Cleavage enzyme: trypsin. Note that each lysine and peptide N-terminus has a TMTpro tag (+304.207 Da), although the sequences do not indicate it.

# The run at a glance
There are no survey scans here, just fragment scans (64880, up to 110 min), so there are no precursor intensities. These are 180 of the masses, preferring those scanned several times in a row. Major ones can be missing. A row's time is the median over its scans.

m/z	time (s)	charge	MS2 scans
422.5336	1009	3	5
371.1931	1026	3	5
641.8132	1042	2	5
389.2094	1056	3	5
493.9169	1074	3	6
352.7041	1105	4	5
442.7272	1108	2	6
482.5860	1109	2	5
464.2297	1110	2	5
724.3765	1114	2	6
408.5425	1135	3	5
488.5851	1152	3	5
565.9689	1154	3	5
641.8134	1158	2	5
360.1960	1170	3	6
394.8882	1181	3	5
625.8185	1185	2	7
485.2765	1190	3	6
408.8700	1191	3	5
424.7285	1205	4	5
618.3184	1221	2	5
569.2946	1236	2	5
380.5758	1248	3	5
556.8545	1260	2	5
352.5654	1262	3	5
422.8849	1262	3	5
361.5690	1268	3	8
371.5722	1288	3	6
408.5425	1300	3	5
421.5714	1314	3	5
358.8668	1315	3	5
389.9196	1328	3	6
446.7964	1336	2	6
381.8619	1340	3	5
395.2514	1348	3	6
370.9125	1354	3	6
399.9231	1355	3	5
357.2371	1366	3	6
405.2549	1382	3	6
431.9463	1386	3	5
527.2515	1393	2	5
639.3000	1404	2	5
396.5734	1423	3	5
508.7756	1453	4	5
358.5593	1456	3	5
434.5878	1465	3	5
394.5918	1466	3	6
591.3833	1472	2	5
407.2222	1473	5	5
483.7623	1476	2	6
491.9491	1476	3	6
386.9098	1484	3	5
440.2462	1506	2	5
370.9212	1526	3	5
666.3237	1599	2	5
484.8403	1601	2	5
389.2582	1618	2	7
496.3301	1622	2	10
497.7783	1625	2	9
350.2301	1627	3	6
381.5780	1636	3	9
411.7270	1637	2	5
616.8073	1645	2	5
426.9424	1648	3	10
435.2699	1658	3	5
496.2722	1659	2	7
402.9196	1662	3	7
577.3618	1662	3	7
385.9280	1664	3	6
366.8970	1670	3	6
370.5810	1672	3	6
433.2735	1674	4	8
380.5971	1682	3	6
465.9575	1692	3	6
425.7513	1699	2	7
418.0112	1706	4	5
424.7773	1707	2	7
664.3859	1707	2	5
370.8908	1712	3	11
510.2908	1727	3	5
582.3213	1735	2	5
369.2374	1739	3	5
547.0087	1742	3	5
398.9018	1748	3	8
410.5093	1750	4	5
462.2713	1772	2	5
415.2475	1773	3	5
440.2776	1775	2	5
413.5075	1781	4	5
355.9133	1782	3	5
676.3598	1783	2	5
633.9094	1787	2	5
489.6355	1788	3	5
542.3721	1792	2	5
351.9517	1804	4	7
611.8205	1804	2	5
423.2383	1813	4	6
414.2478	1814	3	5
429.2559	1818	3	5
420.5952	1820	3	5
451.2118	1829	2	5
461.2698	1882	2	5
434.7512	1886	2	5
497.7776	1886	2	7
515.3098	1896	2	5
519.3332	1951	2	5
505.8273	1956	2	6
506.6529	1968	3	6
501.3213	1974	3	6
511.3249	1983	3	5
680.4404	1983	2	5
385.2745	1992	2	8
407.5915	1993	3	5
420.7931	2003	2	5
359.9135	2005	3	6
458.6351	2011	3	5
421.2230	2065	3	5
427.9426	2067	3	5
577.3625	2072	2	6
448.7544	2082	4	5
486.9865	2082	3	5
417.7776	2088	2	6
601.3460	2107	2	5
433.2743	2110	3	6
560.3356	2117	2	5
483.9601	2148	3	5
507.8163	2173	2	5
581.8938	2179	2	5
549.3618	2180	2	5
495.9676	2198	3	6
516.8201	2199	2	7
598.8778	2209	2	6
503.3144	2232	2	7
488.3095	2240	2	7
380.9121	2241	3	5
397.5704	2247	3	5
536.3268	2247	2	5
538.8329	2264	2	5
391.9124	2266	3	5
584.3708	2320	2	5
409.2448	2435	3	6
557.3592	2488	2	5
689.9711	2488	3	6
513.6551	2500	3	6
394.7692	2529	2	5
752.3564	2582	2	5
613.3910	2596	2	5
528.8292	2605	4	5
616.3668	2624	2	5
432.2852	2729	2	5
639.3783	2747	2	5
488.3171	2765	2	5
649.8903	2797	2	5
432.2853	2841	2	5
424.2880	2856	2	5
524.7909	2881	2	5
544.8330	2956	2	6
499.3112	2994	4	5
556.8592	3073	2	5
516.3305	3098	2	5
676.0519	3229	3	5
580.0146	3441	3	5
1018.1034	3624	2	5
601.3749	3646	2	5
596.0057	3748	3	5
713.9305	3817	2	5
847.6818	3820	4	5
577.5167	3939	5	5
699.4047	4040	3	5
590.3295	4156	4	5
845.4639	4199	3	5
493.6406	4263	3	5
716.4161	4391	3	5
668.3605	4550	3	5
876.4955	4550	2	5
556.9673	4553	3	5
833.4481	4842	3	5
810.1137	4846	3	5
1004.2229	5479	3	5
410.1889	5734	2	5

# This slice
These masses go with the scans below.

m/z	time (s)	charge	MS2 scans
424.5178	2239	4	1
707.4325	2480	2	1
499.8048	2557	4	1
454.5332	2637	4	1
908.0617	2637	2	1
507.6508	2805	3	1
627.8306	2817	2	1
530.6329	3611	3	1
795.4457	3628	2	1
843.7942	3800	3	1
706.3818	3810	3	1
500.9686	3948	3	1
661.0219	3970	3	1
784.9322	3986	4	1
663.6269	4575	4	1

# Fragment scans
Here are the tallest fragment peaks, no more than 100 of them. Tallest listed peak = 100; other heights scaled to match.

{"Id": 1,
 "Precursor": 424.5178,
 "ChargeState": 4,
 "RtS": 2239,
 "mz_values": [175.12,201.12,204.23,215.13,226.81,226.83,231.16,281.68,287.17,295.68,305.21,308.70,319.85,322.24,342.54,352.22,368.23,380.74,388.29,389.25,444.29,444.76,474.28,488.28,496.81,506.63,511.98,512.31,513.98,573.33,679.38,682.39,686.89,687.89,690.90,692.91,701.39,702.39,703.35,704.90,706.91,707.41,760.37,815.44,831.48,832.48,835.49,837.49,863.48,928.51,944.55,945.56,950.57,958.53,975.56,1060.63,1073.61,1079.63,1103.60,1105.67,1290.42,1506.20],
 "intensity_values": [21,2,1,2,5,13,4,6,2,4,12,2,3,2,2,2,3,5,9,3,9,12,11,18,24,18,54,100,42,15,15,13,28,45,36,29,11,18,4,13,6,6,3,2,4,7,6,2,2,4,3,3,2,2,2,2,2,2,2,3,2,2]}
Explained peaks: 175.12 y1; 231.16 b1++; 287.17 b2-NH3++; 295.68 b2++; 305.21 cleaved tag; 352.22 b3++; 380.74 b4++; 444.76 b5++; 488.28 b6++; 496.81 y6++; 573.33 b2-NH3; 958.53 b6-NH3; 975.56 b6
Proposed sequence: REIGQSIKR
Estimated probability: 0.99

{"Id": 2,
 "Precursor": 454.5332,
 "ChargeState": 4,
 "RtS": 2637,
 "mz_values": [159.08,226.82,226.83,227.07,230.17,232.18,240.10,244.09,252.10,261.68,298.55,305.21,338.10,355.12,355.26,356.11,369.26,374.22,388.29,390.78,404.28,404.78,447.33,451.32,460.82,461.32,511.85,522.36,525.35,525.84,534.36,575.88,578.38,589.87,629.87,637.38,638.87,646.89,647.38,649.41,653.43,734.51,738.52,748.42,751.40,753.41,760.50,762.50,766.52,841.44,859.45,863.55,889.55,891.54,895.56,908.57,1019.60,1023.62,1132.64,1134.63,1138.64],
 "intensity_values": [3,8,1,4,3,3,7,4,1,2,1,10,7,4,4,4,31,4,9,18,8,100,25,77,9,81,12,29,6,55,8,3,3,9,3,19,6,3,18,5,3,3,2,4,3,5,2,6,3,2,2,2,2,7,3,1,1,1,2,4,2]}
Explained peaks: 244.09 int(QD); 261.68 y2++; 305.21 cleaved tag; 369.26 b1++; 374.22 y4-H2O++; 404.78 b2++; 451.32 y1; 461.32 b3++; 522.36 y2; 525.84 b4++; 589.87 b5++; 637.38 y3; 638.87 b6-NH3++; 647.38 b6++; 748.42 y4-NH3
Proposed sequence: KAIEQDAK
Estimated probability: 0.99

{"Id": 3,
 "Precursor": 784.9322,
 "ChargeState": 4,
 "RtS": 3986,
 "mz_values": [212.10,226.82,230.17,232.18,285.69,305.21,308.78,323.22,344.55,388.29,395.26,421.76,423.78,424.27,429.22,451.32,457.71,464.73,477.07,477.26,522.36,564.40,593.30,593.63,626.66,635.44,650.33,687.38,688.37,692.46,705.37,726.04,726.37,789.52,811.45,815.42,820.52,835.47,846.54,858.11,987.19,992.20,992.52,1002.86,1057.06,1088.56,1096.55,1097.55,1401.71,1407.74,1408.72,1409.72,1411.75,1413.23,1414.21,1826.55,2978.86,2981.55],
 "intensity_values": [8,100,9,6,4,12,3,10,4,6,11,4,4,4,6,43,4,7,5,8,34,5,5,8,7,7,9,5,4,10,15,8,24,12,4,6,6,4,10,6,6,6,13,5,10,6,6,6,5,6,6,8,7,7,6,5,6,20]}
Explained peaks: no assignments
Proposed sequence: unknown

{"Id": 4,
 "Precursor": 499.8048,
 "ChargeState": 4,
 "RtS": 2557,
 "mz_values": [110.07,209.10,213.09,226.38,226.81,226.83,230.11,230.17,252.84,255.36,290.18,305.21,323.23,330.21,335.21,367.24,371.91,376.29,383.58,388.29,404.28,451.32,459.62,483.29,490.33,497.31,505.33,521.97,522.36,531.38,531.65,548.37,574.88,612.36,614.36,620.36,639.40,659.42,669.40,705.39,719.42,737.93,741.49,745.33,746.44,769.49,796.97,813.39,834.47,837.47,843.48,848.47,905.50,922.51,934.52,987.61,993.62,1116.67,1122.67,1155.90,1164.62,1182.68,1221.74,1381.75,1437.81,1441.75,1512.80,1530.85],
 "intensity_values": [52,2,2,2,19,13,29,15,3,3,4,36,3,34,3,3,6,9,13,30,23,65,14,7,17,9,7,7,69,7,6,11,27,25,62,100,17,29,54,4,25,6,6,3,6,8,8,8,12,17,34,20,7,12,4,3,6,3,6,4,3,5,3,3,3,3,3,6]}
Explained peaks: 110.07 imm(H); 209.10 int(HA); 305.21 cleaved tag; 330.21 y3++; 376.29 a1; 383.58 y5+++; 404.28 b1; 451.32 y1; 459.62 y7+++; 490.33 int(GK); 505.33 b2; 522.36 y2; 531.65 y9+++; 574.88 y5++; 620.36 b3; 639.40 y6++; 659.42 y3; 669.40 b7++; 719.42 b4; 737.93 b8++; 746.44 y8++; 796.97 y9++; 848.47 b5; 905.50 b6
Proposed sequence: VTDVEGKHAK
Estimated probability: 0.99

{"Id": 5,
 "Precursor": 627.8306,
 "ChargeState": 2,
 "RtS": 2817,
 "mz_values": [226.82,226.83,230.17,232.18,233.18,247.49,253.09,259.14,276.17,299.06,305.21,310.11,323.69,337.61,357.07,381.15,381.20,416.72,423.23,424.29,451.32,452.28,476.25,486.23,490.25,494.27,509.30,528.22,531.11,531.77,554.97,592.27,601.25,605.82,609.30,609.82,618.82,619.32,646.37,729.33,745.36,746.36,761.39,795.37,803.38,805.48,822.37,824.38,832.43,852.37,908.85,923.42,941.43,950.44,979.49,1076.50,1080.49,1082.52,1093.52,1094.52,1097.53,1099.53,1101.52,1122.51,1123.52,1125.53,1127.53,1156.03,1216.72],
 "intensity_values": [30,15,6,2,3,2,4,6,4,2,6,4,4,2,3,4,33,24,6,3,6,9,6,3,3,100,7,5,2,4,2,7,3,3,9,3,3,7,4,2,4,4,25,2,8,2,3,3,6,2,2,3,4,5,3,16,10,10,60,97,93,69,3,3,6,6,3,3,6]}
Explained peaks: 259.14 y2-NH3; 276.17 y2; 305.21 cleaved tag; 310.11 int(GHD); 381.15 int(GHDA); 381.20 b4++; 416.72 b5++; 423.23 y3; 424.29 a1; 452.28 b1; 490.25 b6++; 494.27 y4; 509.30 b2; 531.77 b7-H2O++; 592.27 y5-NH3; 609.30 y5; 618.82 parent-H2O++; 619.32 parent-NH3++; 646.37 b3; 729.33 y6-NH3; 746.36 y6; 761.39 b4; 803.38 y7; 832.43 b5; 979.49 b6
Proposed sequence: FGHDAFTR
Estimated probability: 0.99

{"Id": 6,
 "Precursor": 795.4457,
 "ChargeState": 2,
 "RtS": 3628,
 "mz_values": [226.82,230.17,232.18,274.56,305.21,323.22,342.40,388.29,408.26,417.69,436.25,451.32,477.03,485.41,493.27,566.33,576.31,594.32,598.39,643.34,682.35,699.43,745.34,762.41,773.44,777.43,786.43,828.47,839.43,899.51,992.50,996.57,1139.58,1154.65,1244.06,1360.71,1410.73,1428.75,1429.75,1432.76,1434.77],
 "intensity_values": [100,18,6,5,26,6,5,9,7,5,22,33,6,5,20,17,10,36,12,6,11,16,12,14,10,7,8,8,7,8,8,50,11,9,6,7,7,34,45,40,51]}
Explained peaks: 305.21 cleaved tag; 408.26 a1; 436.25 b1; 451.32 y1; 493.27 b2; 566.33 a3; 576.31 b3-H2O; 594.32 b3; 598.39 y2; 699.43 y3; 762.41 b5; 786.43 parent-H2O++; 828.47 y4; 899.51 y5; 992.50 b7; 996.57 y6; 1139.58 b8; 1154.65 y8
Proposed sequence: MGTPAETFK
Estimated probability: 0.99

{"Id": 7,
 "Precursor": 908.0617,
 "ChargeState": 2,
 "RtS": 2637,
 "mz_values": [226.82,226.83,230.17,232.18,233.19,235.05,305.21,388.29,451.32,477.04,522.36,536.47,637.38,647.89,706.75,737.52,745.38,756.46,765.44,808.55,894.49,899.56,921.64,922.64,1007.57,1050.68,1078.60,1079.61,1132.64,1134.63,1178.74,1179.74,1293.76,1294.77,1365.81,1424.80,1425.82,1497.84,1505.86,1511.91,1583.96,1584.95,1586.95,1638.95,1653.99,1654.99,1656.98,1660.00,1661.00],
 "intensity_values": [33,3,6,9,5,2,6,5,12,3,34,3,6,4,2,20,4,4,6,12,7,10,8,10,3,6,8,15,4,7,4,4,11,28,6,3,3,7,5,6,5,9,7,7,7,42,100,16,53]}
Same neutral mass as scan 2, at another charge and at about the same time. The peaks in common include that scan's y1, y2 and y3.
Explained peaks: 305.21 cleaved tag; 451.32 y1; 522.36 y2; 637.38 y3; 737.52 b1; 765.44 y4; 808.55 b2; 894.49 y5; 899.56 parent-NH3++; 921.64 b3; 1007.57 y6; 1050.68 b4; 1078.60 y7; 1178.74 b5; 1179.74 b5 isotope; 1293.76 b6
Proposed sequence: KAIEQDAK
Estimated probability: 0.99

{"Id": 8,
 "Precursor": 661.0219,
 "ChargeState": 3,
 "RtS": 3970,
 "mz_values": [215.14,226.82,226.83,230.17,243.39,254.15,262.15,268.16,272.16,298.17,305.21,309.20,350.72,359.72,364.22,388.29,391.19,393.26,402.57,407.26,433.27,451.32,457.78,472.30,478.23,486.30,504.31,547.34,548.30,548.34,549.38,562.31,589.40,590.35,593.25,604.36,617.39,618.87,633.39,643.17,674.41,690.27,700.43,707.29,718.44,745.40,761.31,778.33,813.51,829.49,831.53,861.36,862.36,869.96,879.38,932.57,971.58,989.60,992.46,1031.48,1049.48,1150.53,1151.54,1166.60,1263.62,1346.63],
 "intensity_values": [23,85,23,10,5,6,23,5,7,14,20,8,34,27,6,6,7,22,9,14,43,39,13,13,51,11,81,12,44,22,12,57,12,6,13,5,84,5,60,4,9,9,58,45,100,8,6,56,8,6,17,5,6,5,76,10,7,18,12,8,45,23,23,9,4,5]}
Explained peaks: 215.14 int(LT); 254.15 int(LTG-H2O); 262.15 y2; 272.16 int(LTG); 305.21 cleaved tag; 391.19 y3; 433.27 b1; 478.23 y4; 486.30 b2-H2O; 504.31 b2; 589.40 a3; 593.25 y5; 617.39 b3; 690.27 y6-NH3; 700.43 b4-H2O; 707.29 y6; 718.44 b4; 761.31 y7-NH3; 778.33 y7; 813.51 b5-H2O; 831.53 b5; 861.36 y8-H2O; 879.38 y8; 932.57 b6; 971.58 b7-H2O; 989.60 b7; 992.46 y9; 1031.48 y10-H2O; 1049.48 y10; 1150.53 y11; 1151.54 y11 isotope; 1263.62 y12
Proposed sequence: QALTLTGLTANDSESR
Estimated probability: 0.99

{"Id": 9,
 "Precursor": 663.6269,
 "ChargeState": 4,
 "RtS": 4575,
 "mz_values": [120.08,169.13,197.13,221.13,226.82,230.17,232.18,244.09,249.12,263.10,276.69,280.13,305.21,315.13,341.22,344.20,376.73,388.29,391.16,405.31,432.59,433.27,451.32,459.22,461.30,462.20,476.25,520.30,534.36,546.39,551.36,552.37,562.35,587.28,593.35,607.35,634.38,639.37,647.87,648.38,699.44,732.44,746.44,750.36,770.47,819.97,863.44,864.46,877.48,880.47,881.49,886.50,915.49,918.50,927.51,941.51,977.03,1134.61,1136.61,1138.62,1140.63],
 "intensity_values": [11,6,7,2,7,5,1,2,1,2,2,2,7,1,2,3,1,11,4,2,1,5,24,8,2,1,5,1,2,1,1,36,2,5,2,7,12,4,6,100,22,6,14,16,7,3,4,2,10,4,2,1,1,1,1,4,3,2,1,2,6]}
Explained peaks: 120.08 imm(F); 169.13 int(PV-CO); 197.13 int(PV); 221.13 int(FT-CO); 244.09 int(DQ); 249.12 int(FT); 263.10 int(FD); 276.69 y2++; 305.21 cleaved tag; 315.13 int(DQA); 341.22 y3-H2O++; 344.20 int(PVF); 376.73 y4-H2O++; 391.16 int(FDQ); 433.27 b1; 451.32 y1; 459.22 int(PVFD); 462.20 int(FDQA); 520.30 b2; 534.36 y2-H2O; 546.39 int(LK); 552.37 y2; 587.28 int(PVFDQ); 639.37 b6-H2O++; 648.38 b6++; 699.44 y3; 746.44 b8++; 750.36 b4; 770.47 y4; 819.97 b9++; 863.44 b5; 877.48 b10++; 941.51 b11++; 977.03 b12++
Proposed sequence: QSDDLKPVFDQAFTK
Estimated probability: 0.99

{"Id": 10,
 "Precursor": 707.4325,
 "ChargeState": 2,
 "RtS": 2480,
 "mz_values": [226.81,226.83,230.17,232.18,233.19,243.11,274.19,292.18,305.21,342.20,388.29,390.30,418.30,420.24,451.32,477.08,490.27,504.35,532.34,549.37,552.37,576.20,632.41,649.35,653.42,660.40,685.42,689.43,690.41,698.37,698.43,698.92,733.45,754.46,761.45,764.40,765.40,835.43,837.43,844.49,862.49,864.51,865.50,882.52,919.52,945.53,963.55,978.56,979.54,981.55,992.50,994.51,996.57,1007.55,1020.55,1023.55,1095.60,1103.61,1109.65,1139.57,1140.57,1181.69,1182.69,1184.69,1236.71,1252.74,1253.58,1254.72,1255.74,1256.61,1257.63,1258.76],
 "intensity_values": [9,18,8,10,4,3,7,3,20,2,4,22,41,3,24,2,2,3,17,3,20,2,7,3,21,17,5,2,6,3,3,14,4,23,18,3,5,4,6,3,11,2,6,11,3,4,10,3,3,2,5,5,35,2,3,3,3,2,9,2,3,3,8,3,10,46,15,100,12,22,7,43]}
Explained peaks: 243.11 int(NQ); 305.21 cleaved tag; 390.30 a1; 418.30 b1; 451.32 y1; 504.35 a2; 532.34 b2; 552.37 y2; 632.41 a3; 653.42 y3; 660.40 b3; 698.43 parent-H2O++; 698.92 parent-NH3++; 733.45 a4; 754.46 y4; 761.45 b4; 844.49 b5-H2O; 862.49 b5; 864.51 y5-H2O; 865.50 y5-NH3; 882.52 y5; 945.53 b6-H2O; 963.55 b6; 978.56 y6-H2O; 979.54 y6-NH3; 996.57 y6
Proposed sequence: INQTTTK
Estimated probability: 0.99

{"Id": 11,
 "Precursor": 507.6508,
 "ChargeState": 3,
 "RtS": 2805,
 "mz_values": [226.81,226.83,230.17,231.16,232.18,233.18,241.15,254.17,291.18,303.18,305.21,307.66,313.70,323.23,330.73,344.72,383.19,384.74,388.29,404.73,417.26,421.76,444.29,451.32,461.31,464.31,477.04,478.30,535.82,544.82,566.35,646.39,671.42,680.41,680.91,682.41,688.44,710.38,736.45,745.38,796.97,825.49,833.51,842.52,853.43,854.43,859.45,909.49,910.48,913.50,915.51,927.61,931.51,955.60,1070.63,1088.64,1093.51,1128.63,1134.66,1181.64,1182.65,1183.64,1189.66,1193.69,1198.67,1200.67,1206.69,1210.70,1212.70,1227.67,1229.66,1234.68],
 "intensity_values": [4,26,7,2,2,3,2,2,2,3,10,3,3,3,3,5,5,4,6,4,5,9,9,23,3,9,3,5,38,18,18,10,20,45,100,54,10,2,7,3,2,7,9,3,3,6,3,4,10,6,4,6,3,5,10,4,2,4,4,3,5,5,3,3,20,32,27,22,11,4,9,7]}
Explained peaks: 231.16 b1++; 305.21 cleaved tag; 344.72 b3++; 383.19 int(PGID); 384.74 b4-NH3++; 417.26 y5++; 421.76 b5++; 451.32 y1; 461.31 b1; 478.30 b6++; 535.82 b7++; 566.35 y2; 671.42 b3-NH3; 688.44 b3; 736.45 y4; 825.49 b5-NH3; 833.51 y5; 842.52 b5; 927.61 a6; 955.60 b6; 1070.63 b7
Proposed sequence: RINPGIDK
Estimated probability: 0.99

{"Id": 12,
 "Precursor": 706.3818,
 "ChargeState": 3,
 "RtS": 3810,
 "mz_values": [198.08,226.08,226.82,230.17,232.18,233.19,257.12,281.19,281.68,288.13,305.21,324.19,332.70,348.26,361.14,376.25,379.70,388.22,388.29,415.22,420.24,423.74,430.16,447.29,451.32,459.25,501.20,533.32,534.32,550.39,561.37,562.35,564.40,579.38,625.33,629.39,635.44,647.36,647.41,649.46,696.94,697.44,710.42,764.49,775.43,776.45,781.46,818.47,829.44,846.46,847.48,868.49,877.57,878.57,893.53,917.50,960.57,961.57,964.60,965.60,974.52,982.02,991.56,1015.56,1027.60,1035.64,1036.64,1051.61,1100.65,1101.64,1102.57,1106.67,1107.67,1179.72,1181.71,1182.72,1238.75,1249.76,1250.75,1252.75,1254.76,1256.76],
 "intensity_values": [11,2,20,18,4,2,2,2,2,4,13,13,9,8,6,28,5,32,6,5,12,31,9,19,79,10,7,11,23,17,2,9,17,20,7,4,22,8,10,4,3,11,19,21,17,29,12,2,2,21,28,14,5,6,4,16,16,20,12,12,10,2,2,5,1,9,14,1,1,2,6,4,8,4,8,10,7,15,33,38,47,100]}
Explained peaks: 257.12 int(AGQ); 281.68 y2-NH3++; 305.21 cleaved tag; 420.24 b1; 451.32 y1; 533.32 b2; 561.37 y2-H2O; 562.35 y2-NH3; 579.38 y2; 647.36 b3; 710.42 y3; 775.43 b4; 781.46 y4; 818.47 a5; 829.44 b5-NH3; 846.46 b5; 868.49 y5; 917.50 b6; 974.52 b7; 1015.56 y6; 1102.57 b8
Proposed sequence: DINQAAGQFSAMQK
Estimated probability: 0.99
Looks chimeric with: AASIEALK (2+), giving 447.29 b2; 534.32 b3; 564.40 y2; 635.44 y3; 647.41 b4; 764.49 y4; 776.45 b5; 847.48 b6; 960.57 b7; 964.60 y6; 1035.64 y7

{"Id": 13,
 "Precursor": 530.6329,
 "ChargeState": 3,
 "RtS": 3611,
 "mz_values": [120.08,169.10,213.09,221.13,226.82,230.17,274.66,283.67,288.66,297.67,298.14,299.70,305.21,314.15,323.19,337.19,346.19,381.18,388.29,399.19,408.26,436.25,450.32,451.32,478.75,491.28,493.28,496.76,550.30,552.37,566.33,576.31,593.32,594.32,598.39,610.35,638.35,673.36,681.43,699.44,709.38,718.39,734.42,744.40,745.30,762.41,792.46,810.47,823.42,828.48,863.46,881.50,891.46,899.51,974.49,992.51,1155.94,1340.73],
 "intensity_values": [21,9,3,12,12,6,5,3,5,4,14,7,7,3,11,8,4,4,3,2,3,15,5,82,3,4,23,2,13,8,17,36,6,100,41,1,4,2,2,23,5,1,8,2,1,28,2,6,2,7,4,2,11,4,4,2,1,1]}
Same neutral mass as scan 6, at another charge and at about the same time. Recurring here: that scan's b3, b5, b7, y1, y2, y3, y4 and y5.
Explained peaks: 120.08 imm(F); 169.10 int(PA); 298.14 int(PAE); 299.70 y2++; 305.21 cleaved tag; 399.19 int(TPAE); 408.26 a1; 436.25 b1; 451.32 y1; 493.28 b2; 566.33 a3; 576.31 b3-H2O; 594.32 b3; 598.39 y2; 673.36 b4-H2O; 681.43 y3-H2O; 699.44 y3; 734.42 a5; 744.40 b5-H2O; 762.41 b5; 810.47 y4-H2O; 828.48 y4; 863.46 a6; 881.50 y5-H2O; 891.46 b6; 899.51 y5; 974.49 b7-H2O; 992.51 b7
Proposed sequence: MGTPAETFK
Estimated probability: 0.99

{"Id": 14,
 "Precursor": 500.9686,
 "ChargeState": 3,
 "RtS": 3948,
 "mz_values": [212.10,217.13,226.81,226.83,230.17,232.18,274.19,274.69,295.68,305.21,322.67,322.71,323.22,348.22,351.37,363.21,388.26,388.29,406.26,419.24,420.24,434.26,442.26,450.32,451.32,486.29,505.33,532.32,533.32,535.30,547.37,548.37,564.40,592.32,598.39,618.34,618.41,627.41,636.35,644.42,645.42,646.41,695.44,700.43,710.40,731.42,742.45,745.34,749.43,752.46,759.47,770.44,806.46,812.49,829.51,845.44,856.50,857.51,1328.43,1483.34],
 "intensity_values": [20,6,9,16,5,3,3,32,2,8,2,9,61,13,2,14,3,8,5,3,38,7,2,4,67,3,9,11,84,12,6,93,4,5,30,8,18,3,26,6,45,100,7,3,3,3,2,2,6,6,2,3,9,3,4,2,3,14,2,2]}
Explained peaks: 305.21 cleaved tag; 348.22 y3++; 406.26 b1; 451.32 y1; 535.30 b2; 598.39 y2; 618.34 b3-H2O; 636.35 b3; 695.44 y3; 731.42 b4-H2O; 749.43 b4; 752.46 y4; 806.46 b5
Proposed sequence: TETLGPFK
Estimated probability: 0.99

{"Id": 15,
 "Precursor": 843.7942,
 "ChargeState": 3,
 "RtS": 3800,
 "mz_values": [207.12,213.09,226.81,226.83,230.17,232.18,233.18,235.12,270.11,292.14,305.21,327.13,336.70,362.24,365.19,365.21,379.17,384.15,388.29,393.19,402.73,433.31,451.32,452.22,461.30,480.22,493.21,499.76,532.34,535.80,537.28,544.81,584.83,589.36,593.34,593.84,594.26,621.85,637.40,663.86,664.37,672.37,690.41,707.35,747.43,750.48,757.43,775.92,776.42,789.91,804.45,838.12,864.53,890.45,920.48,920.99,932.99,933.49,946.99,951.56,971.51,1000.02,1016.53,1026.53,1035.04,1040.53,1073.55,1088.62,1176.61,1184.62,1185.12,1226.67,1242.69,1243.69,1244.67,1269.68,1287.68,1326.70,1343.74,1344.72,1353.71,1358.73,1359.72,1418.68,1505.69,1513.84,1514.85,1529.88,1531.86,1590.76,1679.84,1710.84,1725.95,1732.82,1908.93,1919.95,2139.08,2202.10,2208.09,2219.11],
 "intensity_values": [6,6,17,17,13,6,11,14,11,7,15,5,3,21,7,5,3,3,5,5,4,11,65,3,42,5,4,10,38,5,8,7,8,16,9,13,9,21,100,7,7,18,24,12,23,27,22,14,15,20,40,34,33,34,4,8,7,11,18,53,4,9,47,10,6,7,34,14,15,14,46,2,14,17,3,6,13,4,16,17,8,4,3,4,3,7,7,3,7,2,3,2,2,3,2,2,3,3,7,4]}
Explained peaks: 207.12 int(PH-CO); 213.09 int(PD); 235.12 int(PH); 270.11 int(GPD); 292.14 int(GPH); 305.21 cleaved tag; 327.13 int(GGPD); 362.24 b1; 379.17 int(GPHS); 393.19 int(TGPH); 433.31 a2; 451.32 y1; 452.22 int(HSNI); 461.30 b2; 532.34 b3; 535.80 y6-H2O++; 544.81 y6++; 589.36 b4; 593.34 y7++; 593.84 y7++ isotope; 621.85 y8++; 637.40 y2; 663.86 y9-NH3++; 664.37 y9-NH3++ isotope; 672.37 y9++; 690.41 b5; 747.43 b6; 750.48 y3; 757.43 y11++; 789.91 b15++; 804.45 b7; 838.12 parent-NH3+++; 864.53 y4; 890.45 b17++; 920.48 y15++; 920.99 y15++ isotope; 946.99 b18++; 951.56 y5; 1016.53 b9; 1026.53 y18-NH3++; 1035.04 y18++; 1073.55 b10; 1088.62 y6; 1242.69 y8; 1243.69 y8 isotope; 1269.68 b12-H2O; 1287.68 b12; 1326.70 b13-H2O; 1343.74 y9; 1513.84 y11; 1514.85 y11 isotope
Proposed sequence: GVAGTGGPDGITGPHSNIWK
Estimated probability: 0.99

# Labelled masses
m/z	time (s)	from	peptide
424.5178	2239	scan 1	REIGQSIKR
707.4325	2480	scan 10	INQTTTK
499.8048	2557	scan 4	VTDVEGKHAK
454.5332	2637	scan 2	KAIEQDAK
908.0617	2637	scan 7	KAIEQDAK
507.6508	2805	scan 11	RINPGIDK
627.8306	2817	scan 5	FGHDAFTR
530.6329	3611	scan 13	MGTPAETFK
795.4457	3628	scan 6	MGTPAETFK
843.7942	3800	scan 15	GVAGTGGPDGITGPHSNIWK
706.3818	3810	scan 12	DINQAAGQFSAMQK
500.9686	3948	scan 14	TETLGPFK
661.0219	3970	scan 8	QALTLTGLTANDSESR
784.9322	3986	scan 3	unknown
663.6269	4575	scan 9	QSDDLKPVFDQAFTK